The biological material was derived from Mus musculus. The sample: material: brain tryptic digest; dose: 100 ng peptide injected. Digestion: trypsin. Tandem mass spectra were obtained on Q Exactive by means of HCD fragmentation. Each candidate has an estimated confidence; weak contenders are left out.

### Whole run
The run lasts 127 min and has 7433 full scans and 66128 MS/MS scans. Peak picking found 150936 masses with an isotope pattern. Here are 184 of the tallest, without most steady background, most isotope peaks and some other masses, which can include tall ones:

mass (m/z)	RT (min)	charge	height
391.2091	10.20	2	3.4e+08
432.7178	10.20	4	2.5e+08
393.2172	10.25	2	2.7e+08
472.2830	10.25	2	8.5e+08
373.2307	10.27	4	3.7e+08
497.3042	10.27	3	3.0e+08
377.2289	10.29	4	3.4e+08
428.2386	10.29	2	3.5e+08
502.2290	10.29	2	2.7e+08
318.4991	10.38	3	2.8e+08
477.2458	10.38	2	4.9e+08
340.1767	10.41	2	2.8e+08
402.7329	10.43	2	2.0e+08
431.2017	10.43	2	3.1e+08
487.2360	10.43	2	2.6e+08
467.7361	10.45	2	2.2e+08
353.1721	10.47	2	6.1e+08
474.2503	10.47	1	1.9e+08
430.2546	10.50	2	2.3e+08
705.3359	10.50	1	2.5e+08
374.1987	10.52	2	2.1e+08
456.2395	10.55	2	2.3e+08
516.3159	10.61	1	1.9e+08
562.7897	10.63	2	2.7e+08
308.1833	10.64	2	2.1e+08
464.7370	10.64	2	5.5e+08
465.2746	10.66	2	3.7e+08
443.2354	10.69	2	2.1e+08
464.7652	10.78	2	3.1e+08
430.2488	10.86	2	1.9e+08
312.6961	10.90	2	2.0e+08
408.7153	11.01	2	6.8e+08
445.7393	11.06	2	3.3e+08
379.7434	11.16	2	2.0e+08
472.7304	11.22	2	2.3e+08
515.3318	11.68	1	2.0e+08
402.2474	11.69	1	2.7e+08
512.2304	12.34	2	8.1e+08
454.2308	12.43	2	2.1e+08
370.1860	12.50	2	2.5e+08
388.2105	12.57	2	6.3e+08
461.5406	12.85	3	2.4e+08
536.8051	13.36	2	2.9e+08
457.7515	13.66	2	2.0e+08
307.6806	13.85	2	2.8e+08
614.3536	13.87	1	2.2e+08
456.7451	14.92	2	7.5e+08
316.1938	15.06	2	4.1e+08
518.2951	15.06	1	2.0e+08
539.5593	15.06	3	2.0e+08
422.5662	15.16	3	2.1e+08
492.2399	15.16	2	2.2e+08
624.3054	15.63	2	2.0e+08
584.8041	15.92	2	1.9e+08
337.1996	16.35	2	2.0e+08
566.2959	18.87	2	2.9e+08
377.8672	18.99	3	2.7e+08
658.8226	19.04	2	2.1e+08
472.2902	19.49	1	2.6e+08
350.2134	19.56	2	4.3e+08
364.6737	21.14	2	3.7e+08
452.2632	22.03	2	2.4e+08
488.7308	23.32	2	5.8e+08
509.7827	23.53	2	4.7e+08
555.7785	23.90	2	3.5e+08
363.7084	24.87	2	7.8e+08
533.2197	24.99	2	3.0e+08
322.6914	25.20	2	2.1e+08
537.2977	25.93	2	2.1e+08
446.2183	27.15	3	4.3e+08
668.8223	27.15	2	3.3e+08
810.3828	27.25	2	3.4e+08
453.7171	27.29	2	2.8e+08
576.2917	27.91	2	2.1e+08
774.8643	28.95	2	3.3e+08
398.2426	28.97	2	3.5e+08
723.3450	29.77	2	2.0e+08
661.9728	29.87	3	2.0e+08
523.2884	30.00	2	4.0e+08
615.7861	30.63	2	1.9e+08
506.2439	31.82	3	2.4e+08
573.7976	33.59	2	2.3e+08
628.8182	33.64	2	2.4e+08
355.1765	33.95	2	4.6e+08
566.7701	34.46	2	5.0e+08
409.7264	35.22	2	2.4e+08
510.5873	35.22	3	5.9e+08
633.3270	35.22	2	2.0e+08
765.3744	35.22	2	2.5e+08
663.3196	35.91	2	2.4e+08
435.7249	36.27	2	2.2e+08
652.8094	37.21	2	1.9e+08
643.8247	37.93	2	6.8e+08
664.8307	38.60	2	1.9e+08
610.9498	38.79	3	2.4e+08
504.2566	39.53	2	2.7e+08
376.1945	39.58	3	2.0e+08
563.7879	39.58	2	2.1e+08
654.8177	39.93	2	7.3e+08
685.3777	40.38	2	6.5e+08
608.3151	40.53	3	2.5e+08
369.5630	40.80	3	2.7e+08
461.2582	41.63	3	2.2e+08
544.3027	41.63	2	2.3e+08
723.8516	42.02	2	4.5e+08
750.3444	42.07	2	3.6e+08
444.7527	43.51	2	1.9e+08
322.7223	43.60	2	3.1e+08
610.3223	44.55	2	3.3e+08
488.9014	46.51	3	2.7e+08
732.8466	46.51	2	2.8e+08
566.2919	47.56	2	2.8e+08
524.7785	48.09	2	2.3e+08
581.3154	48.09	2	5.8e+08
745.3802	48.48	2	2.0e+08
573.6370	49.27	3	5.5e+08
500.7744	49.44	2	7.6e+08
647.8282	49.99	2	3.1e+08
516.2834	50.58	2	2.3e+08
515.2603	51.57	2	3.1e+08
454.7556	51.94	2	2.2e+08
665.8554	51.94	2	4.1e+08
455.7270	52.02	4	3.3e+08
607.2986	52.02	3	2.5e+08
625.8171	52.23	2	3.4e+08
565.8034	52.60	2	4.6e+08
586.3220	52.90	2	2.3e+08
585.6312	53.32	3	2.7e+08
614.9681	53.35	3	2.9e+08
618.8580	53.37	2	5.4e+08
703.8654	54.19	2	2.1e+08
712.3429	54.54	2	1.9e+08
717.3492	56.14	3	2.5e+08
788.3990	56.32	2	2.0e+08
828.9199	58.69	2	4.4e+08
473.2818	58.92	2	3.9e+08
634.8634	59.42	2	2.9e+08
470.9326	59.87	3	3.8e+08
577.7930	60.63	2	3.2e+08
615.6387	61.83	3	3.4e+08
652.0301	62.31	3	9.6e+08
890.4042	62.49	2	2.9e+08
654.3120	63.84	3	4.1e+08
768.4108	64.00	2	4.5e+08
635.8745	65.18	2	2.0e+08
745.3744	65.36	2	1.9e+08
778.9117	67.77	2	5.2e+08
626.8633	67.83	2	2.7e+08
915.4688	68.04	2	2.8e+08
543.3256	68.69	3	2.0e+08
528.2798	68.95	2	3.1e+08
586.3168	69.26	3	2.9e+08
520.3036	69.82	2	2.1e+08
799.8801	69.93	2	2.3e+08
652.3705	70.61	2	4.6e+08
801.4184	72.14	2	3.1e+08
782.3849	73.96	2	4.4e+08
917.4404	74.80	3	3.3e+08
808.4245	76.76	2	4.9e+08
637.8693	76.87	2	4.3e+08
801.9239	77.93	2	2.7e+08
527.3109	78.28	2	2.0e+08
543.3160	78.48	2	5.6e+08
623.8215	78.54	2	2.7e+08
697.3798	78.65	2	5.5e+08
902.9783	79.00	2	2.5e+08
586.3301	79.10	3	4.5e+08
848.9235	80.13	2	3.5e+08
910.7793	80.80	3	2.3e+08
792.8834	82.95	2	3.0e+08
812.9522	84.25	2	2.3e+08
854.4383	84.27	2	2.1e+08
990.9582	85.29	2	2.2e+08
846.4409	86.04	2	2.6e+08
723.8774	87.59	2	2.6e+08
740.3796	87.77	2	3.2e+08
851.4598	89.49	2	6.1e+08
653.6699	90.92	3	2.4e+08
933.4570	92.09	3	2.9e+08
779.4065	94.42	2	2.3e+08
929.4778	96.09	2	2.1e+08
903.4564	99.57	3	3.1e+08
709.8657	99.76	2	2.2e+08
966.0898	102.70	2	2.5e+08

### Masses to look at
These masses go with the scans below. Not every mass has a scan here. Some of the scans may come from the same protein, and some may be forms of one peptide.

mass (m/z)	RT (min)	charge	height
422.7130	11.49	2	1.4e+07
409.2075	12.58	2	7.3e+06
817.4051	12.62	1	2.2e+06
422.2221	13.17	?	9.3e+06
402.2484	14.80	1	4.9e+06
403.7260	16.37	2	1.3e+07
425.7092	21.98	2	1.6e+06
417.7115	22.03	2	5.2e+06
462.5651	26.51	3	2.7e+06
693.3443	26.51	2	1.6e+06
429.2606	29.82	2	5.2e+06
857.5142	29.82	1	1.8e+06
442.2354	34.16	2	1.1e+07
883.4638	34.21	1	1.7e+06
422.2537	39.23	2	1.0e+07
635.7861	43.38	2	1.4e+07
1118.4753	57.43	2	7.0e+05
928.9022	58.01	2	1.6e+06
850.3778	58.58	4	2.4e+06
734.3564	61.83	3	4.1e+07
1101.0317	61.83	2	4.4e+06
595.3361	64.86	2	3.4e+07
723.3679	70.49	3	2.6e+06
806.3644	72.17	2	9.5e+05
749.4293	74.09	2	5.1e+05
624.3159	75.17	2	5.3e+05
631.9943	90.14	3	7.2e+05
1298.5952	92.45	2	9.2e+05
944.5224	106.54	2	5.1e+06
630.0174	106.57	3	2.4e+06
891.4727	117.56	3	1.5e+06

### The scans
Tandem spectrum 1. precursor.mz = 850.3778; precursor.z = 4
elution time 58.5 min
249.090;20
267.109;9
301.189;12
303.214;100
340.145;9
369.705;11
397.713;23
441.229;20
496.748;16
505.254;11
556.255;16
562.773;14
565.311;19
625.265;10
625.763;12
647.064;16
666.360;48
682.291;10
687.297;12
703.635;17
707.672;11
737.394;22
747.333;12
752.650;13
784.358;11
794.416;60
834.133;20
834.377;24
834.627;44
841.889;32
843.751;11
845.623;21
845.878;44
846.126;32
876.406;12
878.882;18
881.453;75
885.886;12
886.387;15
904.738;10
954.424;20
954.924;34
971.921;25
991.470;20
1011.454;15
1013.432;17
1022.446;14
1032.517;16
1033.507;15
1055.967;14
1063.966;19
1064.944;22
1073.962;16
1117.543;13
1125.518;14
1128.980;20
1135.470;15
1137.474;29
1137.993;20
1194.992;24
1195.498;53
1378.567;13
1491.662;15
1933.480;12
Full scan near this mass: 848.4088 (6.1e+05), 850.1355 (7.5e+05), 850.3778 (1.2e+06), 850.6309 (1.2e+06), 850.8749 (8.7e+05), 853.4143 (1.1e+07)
Peptide: M[+15.9949]TVAHMWFDNQIHEADTTEDQSGATFDKR as its M+1 isotope
Reliability: 55%
Alternative assignments: M[+15.9949]TVAHMWFDNQIHEADTTEDQ[+0.9840]SGATFDKR - 30%
The extra dalton could be deamidation or an isotope peak.
Peak identities (best match): 303.21: y2; 881.45: y8; 794.42: y7; 1195.50: b20++ isotope; 666.36: y5; 845.88: parent-NH3++++; 834.63: parent-CH4SO++++ 2nd isotope; 954.92: y17++ isotope; 846.13: parent-NH3++++ isotope; 1137.47: b19++; 971.92: b16++; 1194.99: b20++; 834.38: parent-CH4SO++++ isotope; 397.71: y7++; 737.39: y6; 845.62: parent-H2O++++; 834.13: parent-CH4SO++++; 441.23: y8++; 249.09: b2; 954.42: y17++; 1128.98: b19-NH3++; 565.31: y4; 1063.97: b18-H2O++; 878.88: b14++; 1013.43: b17-H2O++; 496.75: y9-NH3++; 556.26: b5; 886.39: y16++ isotope; 1135.47: b9; 562.77: y10++; 1022.45: b17++; 687.30: b6; 885.89: y16++; 625.76: b10++ isotope; 505.25: y9++; 625.27: b10++; 267.11: internal-HE; 340.15: internal-AHM

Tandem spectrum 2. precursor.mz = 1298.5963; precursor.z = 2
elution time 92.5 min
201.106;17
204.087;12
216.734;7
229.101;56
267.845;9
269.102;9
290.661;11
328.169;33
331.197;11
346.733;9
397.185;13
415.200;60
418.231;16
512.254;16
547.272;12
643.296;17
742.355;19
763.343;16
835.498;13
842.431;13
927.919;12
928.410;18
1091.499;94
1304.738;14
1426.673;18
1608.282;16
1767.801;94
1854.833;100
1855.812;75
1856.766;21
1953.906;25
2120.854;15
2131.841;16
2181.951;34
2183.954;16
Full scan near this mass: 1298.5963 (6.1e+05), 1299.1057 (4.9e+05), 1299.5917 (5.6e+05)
Peptide: DLWPMVSPEDTQSLSFSEESPSK
Reliability: 90%
Alternative assignments: -
Peak identities: 1854.83: y17; 1091.50: y20++; 1767.80: y16; 415.20: b3; 229.10: internal-PM; 2181.95: y20; 328.17: internal-PMV; 1953.91: y18; 742.36: b6; 1426.67: y13; 643.30: b5; 201.11: internal-PM-CO; 763.34: y7; 512.25: b4; 418.23: y4; 397.19: b3-H2O; 547.27: y5; 927.92: y17++; 331.20: y3

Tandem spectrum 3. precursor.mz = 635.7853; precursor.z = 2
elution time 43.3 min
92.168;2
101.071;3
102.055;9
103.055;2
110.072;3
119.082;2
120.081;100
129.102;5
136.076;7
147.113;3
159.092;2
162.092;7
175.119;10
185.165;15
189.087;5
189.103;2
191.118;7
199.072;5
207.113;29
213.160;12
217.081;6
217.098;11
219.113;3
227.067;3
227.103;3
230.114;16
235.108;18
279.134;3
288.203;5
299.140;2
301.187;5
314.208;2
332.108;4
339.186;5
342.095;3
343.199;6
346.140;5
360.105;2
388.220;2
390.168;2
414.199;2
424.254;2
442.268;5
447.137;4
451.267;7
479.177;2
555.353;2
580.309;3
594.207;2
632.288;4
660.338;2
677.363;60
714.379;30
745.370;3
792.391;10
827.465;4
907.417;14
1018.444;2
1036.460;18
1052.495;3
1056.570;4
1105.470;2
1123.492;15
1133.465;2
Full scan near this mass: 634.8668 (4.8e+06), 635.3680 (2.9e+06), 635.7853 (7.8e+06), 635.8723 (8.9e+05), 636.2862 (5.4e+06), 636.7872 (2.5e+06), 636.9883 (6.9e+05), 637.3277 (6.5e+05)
Peptide: FSEDDPEYLR
Reliability: 99%
Alternative assignments: -
Peak identities: 120.08: imm. F; 677.36: y5; 207.11: a2; 235.11: b2; 1036.46: y8; 1123.49: y9; 907.42: y7; 217.10: b2-H2O; 792.39: y6; 175.12: y1; 102.06: imm. E; 136.08: imm. Y; 451.27: y3; 217.08: internal-SE; 346.14: b3-H2O; 339.19: y5++; 288.20: y2; 199.07: internal-SE-H2O; 189.09: internal-SE-CO; 332.11: internal-SED; 447.14: internal-SEDD; 227.10: internal-PE; 580.31: y4; 342.10: internal-EDD-H2O; 1018.44: y8-H2O; 479.18: b4; 660.34: y5-NH3; 594.21: b5; 360.11: internal-EDD; 390.17: internal-PEY
Likely also present: VITQIPGATSPGK (2+, m/z 634.87): 147.11: y1; 213.16: b2; 301.19: y3; 314.21: b3; 388.22: y4; 442.27: b4; 555.35: b5; 714.38: y8; 827.47: y9; 1056.57: y11

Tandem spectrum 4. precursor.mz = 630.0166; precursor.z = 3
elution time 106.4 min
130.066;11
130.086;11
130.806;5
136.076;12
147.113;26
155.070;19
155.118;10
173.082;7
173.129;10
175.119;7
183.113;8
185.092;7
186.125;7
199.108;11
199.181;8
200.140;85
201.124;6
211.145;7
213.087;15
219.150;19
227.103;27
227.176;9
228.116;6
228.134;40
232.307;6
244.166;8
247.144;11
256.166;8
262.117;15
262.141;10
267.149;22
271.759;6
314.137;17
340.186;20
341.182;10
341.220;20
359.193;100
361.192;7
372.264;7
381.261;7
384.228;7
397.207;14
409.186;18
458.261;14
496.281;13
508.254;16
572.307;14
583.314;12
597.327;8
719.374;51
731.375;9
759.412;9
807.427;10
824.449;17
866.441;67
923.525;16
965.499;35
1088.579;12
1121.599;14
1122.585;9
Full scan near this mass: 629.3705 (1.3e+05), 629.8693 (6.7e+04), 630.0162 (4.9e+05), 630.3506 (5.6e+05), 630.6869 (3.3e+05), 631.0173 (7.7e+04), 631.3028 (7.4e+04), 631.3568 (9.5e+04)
Peptide: NLISPELGVVFFNVPDK
Reliability: 99%
Alternative assignments: -
Peak identities: 359.19: y3; 200.14: a2; 866.44: y7; 719.37: y6; 228.13: b2; 965.50: y8; 227.10: internal-PE; 147.11: y1; 341.22: b3; 340.19: internal-PEL; 219.15: internal-VF-CO; 409.19: internal-FFN; 314.14: internal-SPE; 824.45: b8; 508.25: internal-VFFN; 923.53: b9; 213.09: internal-PD; 262.12: internal-FN; 397.21: internal-PELG; 572.31: y5; 458.26: y4; 1121.60: y10; 496.28: internal-PELGV; 199.11: internal-PE-CO; 130.09: y1-NH3; 247.14: internal-VF; 262.14: y2; 173.13: internal-IS-CO; 341.18: y3-H2O; 807.43: b8-NH3; 227.18: internal-LI; 183.11: internal-IS-H2O; 199.18: internal-LI-CO; 256.17: internal-GVV; 185.09: internal-SP; 201.12: internal-IS

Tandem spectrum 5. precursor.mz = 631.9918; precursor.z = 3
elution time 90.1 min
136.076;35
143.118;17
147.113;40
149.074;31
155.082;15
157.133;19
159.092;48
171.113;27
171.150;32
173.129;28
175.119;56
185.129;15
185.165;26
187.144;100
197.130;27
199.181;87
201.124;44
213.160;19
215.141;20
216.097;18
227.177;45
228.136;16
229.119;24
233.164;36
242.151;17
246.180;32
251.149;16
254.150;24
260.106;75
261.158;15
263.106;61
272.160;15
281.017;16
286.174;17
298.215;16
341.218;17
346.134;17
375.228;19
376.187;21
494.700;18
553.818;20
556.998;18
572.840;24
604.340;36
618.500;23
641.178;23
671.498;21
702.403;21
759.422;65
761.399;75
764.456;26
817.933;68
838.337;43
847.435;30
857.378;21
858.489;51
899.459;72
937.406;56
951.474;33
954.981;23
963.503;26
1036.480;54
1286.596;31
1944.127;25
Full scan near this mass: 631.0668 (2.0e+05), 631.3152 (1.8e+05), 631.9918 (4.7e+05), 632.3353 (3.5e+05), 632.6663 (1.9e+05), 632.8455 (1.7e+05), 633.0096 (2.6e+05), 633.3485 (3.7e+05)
Peptide: MQINAEEVVVGDLVEVK plus a sodium ion in place of a proton (+21.982 Da), site not determined
Reliability: 90%
Alternative assignments: -
Peak identities: 260.11: b2; 761.40: y14++; 817.93: y15++; 759.42: y7; 937.41: b8; 1036.48: b9; 858.49: y8; 838.34: b7; 147.11: y1; 604.34: y11++; 246.18: y2; 702.40: y6; 375.23: y3

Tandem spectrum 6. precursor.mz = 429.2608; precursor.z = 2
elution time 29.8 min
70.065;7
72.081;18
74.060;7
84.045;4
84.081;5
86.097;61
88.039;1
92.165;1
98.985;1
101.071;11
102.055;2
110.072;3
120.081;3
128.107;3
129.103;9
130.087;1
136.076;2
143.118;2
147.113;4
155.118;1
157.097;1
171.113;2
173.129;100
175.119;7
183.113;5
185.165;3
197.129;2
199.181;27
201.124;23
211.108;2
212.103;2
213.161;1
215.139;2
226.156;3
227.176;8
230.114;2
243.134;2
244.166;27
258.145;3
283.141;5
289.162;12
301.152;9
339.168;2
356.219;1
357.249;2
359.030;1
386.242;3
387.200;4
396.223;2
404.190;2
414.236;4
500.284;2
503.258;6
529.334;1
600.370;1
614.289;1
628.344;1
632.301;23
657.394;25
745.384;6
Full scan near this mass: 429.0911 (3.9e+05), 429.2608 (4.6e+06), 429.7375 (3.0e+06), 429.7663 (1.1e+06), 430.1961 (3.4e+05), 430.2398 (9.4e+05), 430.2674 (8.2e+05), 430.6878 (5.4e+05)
Peptide: TVGATALPK
Reliability: 99%
Alternative assignments: -
Peak identities: 173.13: a2; 86.10: imm. L/I; 244.17: y2; 657.39: y7; 201.12: b2; 72.08: imm. V; 129.10: y1-H2O; 301.15: internal-GATA; 70.07: imm. P; 74.06: a1; 183.11: b2-H2O; 84.08: imm. K-NH3; 147.11: y1; 258.15: b3; 226.16: y2-H2O; 212.10: internal-GAT-H2O; 357.25: y3; 230.11: internal-GAT; 157.10: internal-VG; 529.33: y5; 130.09: y1-NH3; 600.37: y6

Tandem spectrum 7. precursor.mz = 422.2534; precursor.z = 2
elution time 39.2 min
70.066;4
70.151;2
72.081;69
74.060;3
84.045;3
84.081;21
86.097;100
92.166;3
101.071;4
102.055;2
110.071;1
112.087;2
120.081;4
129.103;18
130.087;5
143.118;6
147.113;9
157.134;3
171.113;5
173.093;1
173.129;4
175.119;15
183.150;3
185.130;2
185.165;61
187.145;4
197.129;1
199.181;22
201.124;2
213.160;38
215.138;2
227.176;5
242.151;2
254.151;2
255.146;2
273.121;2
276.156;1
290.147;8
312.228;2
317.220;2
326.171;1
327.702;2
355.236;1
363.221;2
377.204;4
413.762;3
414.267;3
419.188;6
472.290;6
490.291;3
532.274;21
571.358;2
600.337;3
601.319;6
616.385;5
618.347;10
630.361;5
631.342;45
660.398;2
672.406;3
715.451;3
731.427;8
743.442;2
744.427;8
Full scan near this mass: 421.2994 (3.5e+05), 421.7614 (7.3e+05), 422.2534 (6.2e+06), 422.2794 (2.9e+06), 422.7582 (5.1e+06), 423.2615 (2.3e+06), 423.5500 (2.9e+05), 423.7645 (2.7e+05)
Peptide: VLVLEDR
Reliability: 99%
Alternative assignments: -
Peak identities: 86.10: imm. L/I; 72.08: imm. V; 185.17: a2; 631.34: y5; 213.16: b2; 532.27: y4; 175.12: y1; 290.15: y2; 744.43: y6; 419.19: y3; 84.05: imm. E-H2O; 312.23: b3; 102.06: imm. E; 112.09: imm. R-NH3; 273.12: y2-NH3

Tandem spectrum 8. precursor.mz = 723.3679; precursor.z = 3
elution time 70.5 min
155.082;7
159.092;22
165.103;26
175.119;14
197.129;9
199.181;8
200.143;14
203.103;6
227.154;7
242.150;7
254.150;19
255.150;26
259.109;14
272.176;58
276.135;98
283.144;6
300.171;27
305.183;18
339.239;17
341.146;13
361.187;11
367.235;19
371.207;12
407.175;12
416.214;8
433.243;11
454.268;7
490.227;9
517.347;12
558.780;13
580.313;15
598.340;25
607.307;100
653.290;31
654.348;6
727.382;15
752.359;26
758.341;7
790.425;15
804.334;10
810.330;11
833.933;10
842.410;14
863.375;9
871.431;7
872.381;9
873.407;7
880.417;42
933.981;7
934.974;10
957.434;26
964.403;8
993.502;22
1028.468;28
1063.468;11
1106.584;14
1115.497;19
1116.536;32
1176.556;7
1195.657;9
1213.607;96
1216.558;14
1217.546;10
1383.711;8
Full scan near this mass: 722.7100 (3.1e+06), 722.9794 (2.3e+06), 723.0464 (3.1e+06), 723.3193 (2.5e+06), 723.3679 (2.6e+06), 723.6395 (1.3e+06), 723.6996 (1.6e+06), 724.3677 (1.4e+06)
Peptide: QGKGREEGKPKPEWEC[+57.0215]PR
Reliability: 90%
Alternative assignments: -
Peak identities: 272.18: y2; 255.15: y2-NH3; 598.34: b11++; 159.09: imm. W; 842.41: b8; 175.12: y1; 371.21: b4; 1195.66: b11; 1383.71: y11

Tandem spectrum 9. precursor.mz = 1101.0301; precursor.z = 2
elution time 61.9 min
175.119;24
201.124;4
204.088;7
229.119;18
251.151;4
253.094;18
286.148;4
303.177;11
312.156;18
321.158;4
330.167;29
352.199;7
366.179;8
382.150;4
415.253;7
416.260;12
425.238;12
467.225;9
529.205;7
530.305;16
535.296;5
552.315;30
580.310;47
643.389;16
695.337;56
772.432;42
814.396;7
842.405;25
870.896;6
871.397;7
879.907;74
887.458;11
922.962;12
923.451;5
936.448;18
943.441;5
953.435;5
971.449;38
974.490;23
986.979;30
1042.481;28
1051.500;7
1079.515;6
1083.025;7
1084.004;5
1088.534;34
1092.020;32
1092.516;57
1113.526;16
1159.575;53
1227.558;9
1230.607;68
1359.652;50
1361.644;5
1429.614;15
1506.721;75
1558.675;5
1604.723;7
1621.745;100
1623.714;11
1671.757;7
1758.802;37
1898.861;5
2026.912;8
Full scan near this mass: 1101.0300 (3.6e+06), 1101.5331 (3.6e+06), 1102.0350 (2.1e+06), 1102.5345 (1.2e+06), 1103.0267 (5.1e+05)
Peptide: VETLHDFEAANSDELNLQR
Reliability: 99%
Alternative assignments: -
Peak identities: 1621.75: y14; 1506.72: y13; 879.91: y15++; 1230.61: y11; 1092.52: parent-NH3++; 695.34: b6; 1159.58: y10; 1359.65: y12; 580.31: b5; 772.43: y6; 971.45: b8; 1758.80: y15; 1088.53: y9; 1092.02: parent-H2O++; 986.98: y17++; 552.32: a5; 330.17: b3; 1042.48: b9; 842.41: b7; 175.12: y1; 974.49: y8; 253.09: internal-HD; 229.12: b2; 312.16: b3-H2O; 936.45: y16++; 1113.53: b10; 643.39: y5; 530.31: y4; 1429.61: b13; 416.26: y3; 425.24: b4-H2O; 303.18: y2; 887.46: y7; 1227.56: b11; 467.23: internal-TLHD; 366.18: internal-LHD; 529.21: internal-HDFE; 871.40: y15-NH3++; 1671.76: b15; 352.20: internal-TLH; 1604.72: y14-NH3; 1051.50: y18++; 870.90: y15-H2O++; 1558.68: b14; 953.44: b8-H2O; 201.12: a2; 251.15: internal-LH; 286.15: y2-NH3

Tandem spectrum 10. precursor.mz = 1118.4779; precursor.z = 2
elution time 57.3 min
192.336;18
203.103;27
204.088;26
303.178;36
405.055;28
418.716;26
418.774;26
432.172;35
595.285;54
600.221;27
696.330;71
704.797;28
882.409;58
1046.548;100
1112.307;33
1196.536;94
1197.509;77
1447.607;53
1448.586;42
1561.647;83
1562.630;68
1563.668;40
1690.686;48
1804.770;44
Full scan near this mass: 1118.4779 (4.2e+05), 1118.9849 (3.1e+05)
Peptide: TTNDLEDSYGQ[+0.9840]EWTYEQR
Reliability: 65%
Alternative assignments: TTNDLEDSYGQEWTYEQR as its M+1 isotope - 25%
The extra dalton could be deamidation or an isotope peak.
Peak identities (best match): 1197.51: y9; 696.33: y5; 1562.63: y12; 882.41: y6; 595.29: y4; 1447.61: y11; 1804.77: y14; 303.18: y2; 432.17: b4; 203.10: b2

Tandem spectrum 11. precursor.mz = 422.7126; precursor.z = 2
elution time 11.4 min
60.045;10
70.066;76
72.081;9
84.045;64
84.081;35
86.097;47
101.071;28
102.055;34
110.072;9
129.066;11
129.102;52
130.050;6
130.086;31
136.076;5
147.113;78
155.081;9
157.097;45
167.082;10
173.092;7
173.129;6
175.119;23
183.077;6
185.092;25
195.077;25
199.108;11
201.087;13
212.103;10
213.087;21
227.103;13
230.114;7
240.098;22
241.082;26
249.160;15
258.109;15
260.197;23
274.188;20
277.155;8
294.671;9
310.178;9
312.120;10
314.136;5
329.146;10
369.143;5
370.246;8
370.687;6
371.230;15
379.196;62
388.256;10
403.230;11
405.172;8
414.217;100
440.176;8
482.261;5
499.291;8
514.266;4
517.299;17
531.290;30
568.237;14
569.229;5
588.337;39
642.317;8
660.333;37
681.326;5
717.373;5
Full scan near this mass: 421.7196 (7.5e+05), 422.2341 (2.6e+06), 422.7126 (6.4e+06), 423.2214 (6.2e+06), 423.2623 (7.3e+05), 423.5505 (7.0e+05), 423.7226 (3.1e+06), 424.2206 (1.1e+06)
Peptide: SPEQEVR
Reliability: 99%
Alternative assignments: -
Peak identities: 70.07: imm. P; 84.05: imm. E-H2O; 379.20: y6++; 157.10: a2; 660.33: y5; 102.06: imm. E; 531.29: y4; 101.07: imm. Q; 185.09: b2; 175.12: y1; 274.19: y2; 403.23: y3; 60.05: a1; 167.08: b2-H2O; 72.08: imm. V; 642.32: y5-H2O; 370.69: y6-NH3++; 314.14: b3; 514.27: y4-NH3

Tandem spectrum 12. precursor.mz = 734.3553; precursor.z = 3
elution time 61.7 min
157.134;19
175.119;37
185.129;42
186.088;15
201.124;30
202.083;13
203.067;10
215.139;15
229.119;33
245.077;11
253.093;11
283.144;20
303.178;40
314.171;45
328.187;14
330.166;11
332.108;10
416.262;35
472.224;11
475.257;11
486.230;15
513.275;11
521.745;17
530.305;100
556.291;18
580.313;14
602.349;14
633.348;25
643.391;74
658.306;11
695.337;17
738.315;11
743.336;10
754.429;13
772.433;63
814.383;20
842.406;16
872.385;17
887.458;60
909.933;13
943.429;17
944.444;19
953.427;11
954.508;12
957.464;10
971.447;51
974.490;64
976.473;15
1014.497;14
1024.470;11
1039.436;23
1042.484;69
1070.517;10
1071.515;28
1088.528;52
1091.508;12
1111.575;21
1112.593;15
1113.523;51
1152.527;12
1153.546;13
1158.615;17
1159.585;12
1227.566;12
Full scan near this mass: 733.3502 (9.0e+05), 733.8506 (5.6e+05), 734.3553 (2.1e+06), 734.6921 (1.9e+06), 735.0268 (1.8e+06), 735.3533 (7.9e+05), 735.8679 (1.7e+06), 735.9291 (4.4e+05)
Same neutral mass as scan 9, in a different charge state and at about the same time. The peaks in common include scan 9's y2, y3, y4, y5, y6, y7, y8 and y9.
Peptide: VETLHDFEAANSDELNLQR
Reliability: 99%
Alternative assignments: -
Peak identities: 530.31: y4; 643.39: y5; 1042.48: b9; 974.49: y8; 772.43: y6; 887.46: y7; 1088.53: y9; 1113.52: b10; 971.45: b8; 303.18: y2; 175.12: y1; 416.26: y3; 229.12: b2; 201.12: a2; 1071.52: y9-NH3; 695.34: b6; 521.75: b9++; 842.41: b7; 215.14: internal-TL; 486.23: b8++; 186.09: internal-AN; 580.31: b5; 1014.50: a9; 754.43: y6-H2O; 202.08: internal-NS; 1227.57: b11; 1024.47: b9-H2O; 513.28: y4-NH3; 253.09: internal-HD; 330.17: b3; 245.08: internal-DE; 1070.52: y9-H2O; 957.46: y8-NH3; 203.07: internal-SD; 332.11: internal-SDE

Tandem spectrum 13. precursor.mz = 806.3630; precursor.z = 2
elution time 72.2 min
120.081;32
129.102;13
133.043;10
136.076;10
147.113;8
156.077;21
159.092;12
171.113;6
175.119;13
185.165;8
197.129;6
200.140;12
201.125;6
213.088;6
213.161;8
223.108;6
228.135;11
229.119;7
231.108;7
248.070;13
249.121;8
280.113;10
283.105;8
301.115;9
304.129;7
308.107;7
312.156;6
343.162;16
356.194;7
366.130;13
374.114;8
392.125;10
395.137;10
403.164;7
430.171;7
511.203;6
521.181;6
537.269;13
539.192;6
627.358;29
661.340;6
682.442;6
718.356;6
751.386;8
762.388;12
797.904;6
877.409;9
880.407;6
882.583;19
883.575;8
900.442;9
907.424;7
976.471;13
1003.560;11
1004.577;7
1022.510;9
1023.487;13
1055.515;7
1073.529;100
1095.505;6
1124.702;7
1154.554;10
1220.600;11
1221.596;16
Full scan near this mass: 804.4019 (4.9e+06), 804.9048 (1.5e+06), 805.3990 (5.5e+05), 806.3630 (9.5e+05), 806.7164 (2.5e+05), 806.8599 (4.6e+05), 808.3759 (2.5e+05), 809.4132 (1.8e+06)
Peptide: GSSC[+57.0215]FPVDTTGFSLH
Reliability: 99%
Alternative assignments: -
Peak identities: 1073.53: y10; 120.08: imm. F; 156.08: y1; 976.47: y9; 537.27: y10++; 762.39: y7; 1220.60: y11; 392.13: b4; 395.14: internal-SC[+57.0215]F; 133.04: imm. C(cam); 877.41: y8; 374.11: b4-H2O; 1055.52: y10-H2O; 356.19: y3; 511.20: a5; 312.16: internal-PVD; 521.18: b5-H2O; 539.19: b5

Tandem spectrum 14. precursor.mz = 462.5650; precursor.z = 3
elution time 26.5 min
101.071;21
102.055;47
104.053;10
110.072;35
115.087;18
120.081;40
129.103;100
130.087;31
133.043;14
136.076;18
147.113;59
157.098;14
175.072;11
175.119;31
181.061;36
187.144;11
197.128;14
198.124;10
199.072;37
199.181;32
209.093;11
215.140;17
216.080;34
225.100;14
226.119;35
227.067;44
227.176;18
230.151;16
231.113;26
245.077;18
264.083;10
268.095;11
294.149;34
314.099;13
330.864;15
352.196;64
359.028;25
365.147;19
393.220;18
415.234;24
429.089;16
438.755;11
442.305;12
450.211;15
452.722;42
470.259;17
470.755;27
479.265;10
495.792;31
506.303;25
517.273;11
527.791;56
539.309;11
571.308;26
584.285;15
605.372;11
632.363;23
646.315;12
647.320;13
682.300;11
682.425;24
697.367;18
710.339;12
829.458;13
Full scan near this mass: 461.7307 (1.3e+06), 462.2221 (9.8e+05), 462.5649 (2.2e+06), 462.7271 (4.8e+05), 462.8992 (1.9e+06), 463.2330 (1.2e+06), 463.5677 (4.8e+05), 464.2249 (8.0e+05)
Peptide: EDSPQSHVLVM[+15.9949]K
Reliability: 99%
Alternative assignments: -
Peak identities: 129.10: y1-H2O; 352.20: y9+++; 147.11: y1; 527.79: y9++; 102.06: a1; 227.07: b2-H2O; 110.07: imm. H; 294.15: y2; 495.79: y9-CH4SO++; 130.09: y1-NH3; 470.76: y8-NH3++; 571.31: y10++; 506.30: y4; 415.23: y7++; 101.07: imm. Q; 393.22: y3; 245.08: b2; 470.26: y8-H2O++; 230.15: y2-CH4SO; 450.21: internal-PQSH; 314.10: b3-H2O; 829.46: y7; 442.31: y4-CH4SO; 605.37: y5; 539.31: y10-CH4SO++; 104.05: imm. M; 479.27: y8++

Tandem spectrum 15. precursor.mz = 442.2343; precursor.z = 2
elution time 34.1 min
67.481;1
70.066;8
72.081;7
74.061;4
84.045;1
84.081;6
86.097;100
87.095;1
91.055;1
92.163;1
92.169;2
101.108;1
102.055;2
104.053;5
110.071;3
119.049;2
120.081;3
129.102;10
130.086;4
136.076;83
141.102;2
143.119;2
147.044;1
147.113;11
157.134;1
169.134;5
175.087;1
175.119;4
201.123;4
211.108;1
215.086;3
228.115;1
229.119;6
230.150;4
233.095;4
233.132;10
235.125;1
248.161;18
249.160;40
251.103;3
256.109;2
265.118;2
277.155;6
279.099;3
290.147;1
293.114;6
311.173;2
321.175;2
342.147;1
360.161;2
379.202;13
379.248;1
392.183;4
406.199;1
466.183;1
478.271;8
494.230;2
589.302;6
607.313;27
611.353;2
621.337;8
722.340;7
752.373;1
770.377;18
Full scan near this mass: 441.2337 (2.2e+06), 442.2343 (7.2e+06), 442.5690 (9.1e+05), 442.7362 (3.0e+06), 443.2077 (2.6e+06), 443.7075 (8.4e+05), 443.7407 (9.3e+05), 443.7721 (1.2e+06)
Peptide: LYEVMTK
Reliability: 99%
Alternative assignments: -
Peak identities: 86.10: imm. L/I; 136.08: imm. Y; 249.16: a2; 607.31: y5; 248.16: y2; 770.38: y6; 379.20: y3; 147.11: y1; 129.10: y1-H2O; 478.27: y4; 72.08: imm. V; 589.30: y5-H2O; 277.16: b2; 229.12: internal-EV; 84.08: imm. K-NH3; 293.11: internal-YE; 104.05: imm. M; 392.18: internal-YEV; 130.09: y1-NH3; 233.10: internal-MT; 230.15: y2-H2O; 74.06: imm. T; 201.12: internal-EV-CO; 215.09: internal-MT-H2O; 360.16: internal-EVM; 265.12: internal-YE-CO; 102.06: imm. E; 342.15: internal-EVM-H2O; 211.11: internal-EV-H2O; 84.05: imm. E-H2O; 406.20: b3; 752.37: y6-H2O; 101.11: imm. K

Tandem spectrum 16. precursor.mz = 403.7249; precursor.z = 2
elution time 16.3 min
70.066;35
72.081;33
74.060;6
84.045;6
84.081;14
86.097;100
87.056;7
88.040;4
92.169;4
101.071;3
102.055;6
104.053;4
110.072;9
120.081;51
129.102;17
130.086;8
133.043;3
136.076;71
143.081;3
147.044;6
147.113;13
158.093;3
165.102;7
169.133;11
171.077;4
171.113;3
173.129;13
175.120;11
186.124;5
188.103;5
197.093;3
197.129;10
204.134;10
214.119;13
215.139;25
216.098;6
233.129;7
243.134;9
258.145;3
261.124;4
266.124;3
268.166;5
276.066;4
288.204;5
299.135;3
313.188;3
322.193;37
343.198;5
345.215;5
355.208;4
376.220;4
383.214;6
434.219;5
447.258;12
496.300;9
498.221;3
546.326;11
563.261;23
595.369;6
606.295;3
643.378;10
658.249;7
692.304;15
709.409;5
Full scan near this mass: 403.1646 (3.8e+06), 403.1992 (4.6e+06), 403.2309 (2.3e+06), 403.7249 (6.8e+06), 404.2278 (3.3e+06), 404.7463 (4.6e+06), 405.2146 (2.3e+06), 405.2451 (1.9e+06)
Peptide: YPVATQK
Reliability: 98%
Alternative assignments: -
Peak identities: 136.08: imm. Y; 322.19: y6++; 70.07: imm. P; 72.08: imm. V; 129.10: y1-H2O; 84.08: imm. K-NH3; 147.11: y1; 447.26: y4; 546.33: y5; 643.38: y6; 130.09: y1-NH3; 233.13: a2; 84.05: imm. Q-NH3; 74.06: imm. T; 268.17: internal-PVA; 376.22: y3; 261.12: b2; 101.07: imm. Q; 313.19: y6-H2O++; 258.15: y2-NH3

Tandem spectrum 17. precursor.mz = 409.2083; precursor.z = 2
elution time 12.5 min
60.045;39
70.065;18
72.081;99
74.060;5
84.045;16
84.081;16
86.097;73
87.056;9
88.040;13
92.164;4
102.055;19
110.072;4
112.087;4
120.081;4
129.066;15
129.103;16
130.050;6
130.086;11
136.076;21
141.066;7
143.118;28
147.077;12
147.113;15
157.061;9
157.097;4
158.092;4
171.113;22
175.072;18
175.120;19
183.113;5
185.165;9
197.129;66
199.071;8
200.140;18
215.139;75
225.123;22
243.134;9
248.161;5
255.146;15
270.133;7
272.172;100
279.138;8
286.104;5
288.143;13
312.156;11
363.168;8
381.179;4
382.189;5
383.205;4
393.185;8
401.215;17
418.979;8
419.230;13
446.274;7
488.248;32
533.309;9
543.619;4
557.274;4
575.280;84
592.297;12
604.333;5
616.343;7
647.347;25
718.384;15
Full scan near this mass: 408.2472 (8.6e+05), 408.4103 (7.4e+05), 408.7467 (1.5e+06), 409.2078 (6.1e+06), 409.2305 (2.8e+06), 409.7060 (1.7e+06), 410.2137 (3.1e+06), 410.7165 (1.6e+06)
Peptide: ELSSEPR
Reliability: 99%
Alternative assignments: -
Peak identities: 272.17: y2; 575.28: y5; 215.14: a2; 86.10: imm. L/I; 60.05: imm. S; 488.25: y4; 225.12: b2-H2O; 102.06: a1; 175.12: y1; 175.07: internal-SS; 70.07: imm. P; 401.22: y3; 84.05: imm. E-H2O; 255.15: y2-NH3; 288.14: y5++; 147.08: internal-SS-CO; 312.16: b3-H2O; 157.06: internal-SS-H2O; 243.13: b2; 279.14: y5-H2O++; 557.27: y5-H2O; 112.09: imm. R-NH3; 158.09: y1-NH3; 383.21: y3-H2O

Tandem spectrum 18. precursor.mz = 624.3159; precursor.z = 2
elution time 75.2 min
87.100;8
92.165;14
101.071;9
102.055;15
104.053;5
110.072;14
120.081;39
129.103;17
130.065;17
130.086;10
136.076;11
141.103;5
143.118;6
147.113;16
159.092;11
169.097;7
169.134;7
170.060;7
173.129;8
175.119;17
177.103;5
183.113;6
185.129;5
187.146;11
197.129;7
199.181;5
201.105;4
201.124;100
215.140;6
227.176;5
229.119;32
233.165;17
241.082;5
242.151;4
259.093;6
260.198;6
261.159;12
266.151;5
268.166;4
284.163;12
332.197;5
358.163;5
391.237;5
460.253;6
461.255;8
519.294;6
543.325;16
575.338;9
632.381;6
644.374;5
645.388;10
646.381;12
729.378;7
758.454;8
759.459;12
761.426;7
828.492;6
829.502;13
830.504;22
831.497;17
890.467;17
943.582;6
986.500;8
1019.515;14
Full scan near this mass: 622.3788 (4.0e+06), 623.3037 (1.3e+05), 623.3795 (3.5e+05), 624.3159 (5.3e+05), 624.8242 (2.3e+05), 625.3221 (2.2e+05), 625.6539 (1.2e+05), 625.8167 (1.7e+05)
Peptide: DLEEEIQMLK
Reliability: 99%
Alternative assignments: -
Peak identities: 201.12: a2; 229.12: b2; 890.47: y7; 129.10: y1-H2O; 147.11: y1; 102.06: imm. E; 1019.52: y8; 130.09: y1-NH3; 101.07: imm. Q; 761.43: y6; 632.38: y5; 519.29: y4; 260.20: y2; 358.16: b3; 104.05: imm. M; 391.24: y3

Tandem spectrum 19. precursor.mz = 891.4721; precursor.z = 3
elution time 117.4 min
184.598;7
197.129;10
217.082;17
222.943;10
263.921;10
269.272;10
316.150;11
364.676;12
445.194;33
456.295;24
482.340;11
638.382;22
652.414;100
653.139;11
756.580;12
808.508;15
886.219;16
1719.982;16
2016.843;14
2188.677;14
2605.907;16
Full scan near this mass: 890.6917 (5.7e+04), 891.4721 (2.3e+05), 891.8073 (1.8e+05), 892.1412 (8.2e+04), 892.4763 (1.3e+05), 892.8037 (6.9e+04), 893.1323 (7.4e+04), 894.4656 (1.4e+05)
Peptide: SEVEIPATVTAFVFEEDGVPVPALR
Reliability: 90%
Alternative assignments: -
Peak identities: 652.41: y6; 445.19: b4; 456.30: y4; 217.08: b2; 808.51: y8; 316.15: b3; 197.13: internal-VP

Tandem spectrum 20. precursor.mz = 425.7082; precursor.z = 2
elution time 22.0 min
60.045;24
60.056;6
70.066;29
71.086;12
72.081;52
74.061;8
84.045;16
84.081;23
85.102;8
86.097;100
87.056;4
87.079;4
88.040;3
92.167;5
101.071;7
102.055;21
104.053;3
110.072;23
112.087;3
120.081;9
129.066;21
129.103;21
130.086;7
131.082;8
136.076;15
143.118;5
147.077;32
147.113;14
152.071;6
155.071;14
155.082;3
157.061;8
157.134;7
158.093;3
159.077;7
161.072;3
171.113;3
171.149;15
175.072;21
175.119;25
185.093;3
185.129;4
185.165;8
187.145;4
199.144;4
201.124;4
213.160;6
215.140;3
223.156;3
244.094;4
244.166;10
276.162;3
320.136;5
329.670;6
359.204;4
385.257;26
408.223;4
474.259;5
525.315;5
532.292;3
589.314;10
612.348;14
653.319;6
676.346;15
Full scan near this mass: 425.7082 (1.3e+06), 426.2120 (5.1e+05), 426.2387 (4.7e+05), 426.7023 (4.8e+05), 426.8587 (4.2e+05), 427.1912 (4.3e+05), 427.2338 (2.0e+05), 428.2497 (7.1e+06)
Peptide: SSSGM[+15.9949]PIR
Reliability: 99%
Alternative assignments: -
Peak identities: 86.10: imm. L/I; 147.08: a2; 70.07: imm. P; 385.26: y3; 175.12: y1; 60.05: a1; 175.07: b2; 676.35: y6; 612.35: y6-CH4SO; 589.31: y5; 157.06: b2-H2O; 329.67: y6-H2O++; 525.32: y5-CH4SO; 244.09: b3-H2O; 158.09: y1-NH3; 532.29: y4; 104.05: imm. M; 112.09: imm. R-NH3

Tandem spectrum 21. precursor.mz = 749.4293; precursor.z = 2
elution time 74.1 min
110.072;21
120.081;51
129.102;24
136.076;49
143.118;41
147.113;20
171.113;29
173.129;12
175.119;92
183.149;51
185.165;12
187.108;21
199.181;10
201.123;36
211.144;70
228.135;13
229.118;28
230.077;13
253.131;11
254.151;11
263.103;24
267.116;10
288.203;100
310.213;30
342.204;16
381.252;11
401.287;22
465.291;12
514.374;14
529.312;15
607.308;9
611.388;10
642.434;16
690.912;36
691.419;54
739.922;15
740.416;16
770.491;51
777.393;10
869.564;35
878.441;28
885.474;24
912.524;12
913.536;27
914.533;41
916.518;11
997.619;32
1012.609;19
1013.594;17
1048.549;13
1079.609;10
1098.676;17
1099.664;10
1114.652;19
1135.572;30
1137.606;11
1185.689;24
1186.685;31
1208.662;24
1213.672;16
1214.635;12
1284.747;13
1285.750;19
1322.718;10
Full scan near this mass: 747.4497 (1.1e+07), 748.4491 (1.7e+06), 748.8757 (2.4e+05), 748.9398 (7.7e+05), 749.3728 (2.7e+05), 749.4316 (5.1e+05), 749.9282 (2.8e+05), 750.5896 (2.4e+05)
Peptide: GLNDTQVQQLLLR
Reliability: 99%
Alternative assignments: -
Peak identities: 288.20: y2; 175.12: y1; 770.49: y6; 143.12: a2; 869.56: y7; 997.62: y8; 171.11: b2; 401.29: y3; 1098.68: y9; 642.43: y5; 740.42: parent-H2O++; 514.37: y4

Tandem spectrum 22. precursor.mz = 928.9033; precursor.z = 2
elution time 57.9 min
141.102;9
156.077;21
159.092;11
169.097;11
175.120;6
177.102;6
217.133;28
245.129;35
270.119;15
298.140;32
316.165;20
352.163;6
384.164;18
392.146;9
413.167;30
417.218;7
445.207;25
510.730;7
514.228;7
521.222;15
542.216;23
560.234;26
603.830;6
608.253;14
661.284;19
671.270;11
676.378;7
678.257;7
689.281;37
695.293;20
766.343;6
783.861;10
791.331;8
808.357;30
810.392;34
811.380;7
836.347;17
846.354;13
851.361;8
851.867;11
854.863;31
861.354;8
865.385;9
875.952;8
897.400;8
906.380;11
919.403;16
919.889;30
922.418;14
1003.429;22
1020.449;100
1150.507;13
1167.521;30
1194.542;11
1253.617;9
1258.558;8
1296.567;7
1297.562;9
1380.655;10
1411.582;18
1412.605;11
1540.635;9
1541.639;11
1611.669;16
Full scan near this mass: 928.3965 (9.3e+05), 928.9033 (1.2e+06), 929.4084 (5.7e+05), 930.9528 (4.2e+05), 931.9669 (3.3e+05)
Peptide: no confident match

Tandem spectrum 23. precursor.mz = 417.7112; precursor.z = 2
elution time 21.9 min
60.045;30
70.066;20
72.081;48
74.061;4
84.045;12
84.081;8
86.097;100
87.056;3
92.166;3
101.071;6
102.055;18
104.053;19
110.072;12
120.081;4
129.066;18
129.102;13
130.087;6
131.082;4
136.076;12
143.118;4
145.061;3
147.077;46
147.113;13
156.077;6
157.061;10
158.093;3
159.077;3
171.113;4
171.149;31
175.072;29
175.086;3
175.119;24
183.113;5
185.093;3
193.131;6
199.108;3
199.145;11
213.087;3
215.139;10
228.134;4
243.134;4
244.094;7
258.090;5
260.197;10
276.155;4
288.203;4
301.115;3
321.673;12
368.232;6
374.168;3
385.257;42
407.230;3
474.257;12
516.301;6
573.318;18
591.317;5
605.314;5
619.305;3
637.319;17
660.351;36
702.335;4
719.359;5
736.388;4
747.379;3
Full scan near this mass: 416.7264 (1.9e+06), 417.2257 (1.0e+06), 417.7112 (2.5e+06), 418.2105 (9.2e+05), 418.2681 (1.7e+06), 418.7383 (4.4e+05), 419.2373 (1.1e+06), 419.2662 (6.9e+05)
Compared with scan 20, the neutral mass is about 15.99 Da lighter. Shared peaks include that scan's b2, y1 and y3. Shifted by that mass: that scan's y4 to 516.30, y5 to 573.32, y6 to 660.35.
Peptide: SSSGMPIR
Reliability: 99%
Alternative assignments: -
Peak identities: 86.10: imm. L/I; 147.08: a2; 385.26: y3; 660.35: y6; 60.05: a1; 175.07: b2; 175.12: y1; 70.07: imm. P; 104.05: imm. M; 573.32: y5; 321.67: y6-H2O++; 157.06: b2-H2O; 244.09: b3-H2O; 368.23: y3-NH3; 516.30: y4; 288.20: y2; 747.38: y7; 158.09: y1-NH3; 145.06: internal-SG; 301.12: b4-H2O

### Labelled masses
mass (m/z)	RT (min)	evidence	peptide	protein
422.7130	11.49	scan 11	SPEQEVR	Map1a
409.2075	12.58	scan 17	ELSSEPR	Map1a
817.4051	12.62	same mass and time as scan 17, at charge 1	ELSSEPR	Map1a
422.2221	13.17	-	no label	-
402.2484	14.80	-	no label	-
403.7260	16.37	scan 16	YPVATQK	Map1a
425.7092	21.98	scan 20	SSSGM[+15.9949]PIR	Add2
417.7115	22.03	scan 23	SSSGMPIR	Add2
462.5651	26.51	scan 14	EDSPQSHVLVM[+15.9949]K	Atp1a2
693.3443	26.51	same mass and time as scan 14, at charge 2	EDSPQSHVLVM[+15.9949]K	Atp1a2
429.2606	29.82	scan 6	TVGATALPK	Cct8
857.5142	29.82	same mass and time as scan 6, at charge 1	TVGATALPK	Cct8
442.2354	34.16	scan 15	LYEVMTK	Amph
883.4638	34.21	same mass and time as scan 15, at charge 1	LYEVMTK	Amph
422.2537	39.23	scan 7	VLVLEDR	Map1a
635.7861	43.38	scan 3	FSEDDPEYLR	Add2
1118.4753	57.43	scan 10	TTNDLEDSYGQ[+0.9840]EWTYEQR (uncertain)	Atp1a2
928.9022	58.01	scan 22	no label	-
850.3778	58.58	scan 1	M[+15.9949]TVAHMWFDNQIHEADTTEDQSGATFDKR as its M+1 isotope (uncertain)	Atp1a2, if the peptide is right
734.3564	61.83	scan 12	VETLHDFEAANSDELNLQR	Amph
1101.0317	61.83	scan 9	VETLHDFEAANSDELNLQR	Amph
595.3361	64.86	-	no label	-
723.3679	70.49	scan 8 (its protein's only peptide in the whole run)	QGKGREEGKPKPEWEC[+57.0215]PR	Nktr (rests on one peptide)
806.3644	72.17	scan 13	GSSC[+57.0215]FPVDTTGFSLH	Add2
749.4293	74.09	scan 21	GLNDTQVQQLLLR	Arfgef3
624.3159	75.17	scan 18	DLEEEIQMLK	Erc1
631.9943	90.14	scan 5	MQINAEEVVVGDLVEVK with a sodium ion in place of a proton (+21.982 Da); the site is not settled	Atp1a2
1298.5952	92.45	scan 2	DLWPMVSPEDTQSLSFSEESPSK	Map1a
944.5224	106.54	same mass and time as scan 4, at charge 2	NLISPELGVVFFNVPDK	Map1a
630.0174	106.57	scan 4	NLISPELGVVFFNVPDK	Map1a
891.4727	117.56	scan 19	SEVEIPATVTAFVFEEDGVPVPALR	Add2

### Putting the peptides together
- Scans 2, 4, 7, 11, 16 and 17: 6 peptides of Microtubule-associated protein 1A (Map1a, Q9QYR6). These scans cover residues 126-142, 291-297, 497-503, 1171-1193, 1479-1485 and 1648-1654 of its 2776 residues.
- Scans 3, 13, 19, 20 and 23: 4 peptides of Beta-adducin (Add2, Q9QYB8). These scans cover residues 24-33, 198-212, 396-420 and 471-478 of its 725 residues.
- Scans 5, 10 and 14: 3 peptides of Sodium/potassium-transporting ATPase subunit alpha-2 (Atp1a2, Q6PIE5). These scans cover residues 176-192, 494-505 and 891-908 of its 1020 residues. Scan 1 may belong here too.
- Scans 9, 12 and 15: 2 peptides of Amphiphysin (Amph, Q7TQF7). These scans cover residues 227-233 and 618-636 of its 686 residues.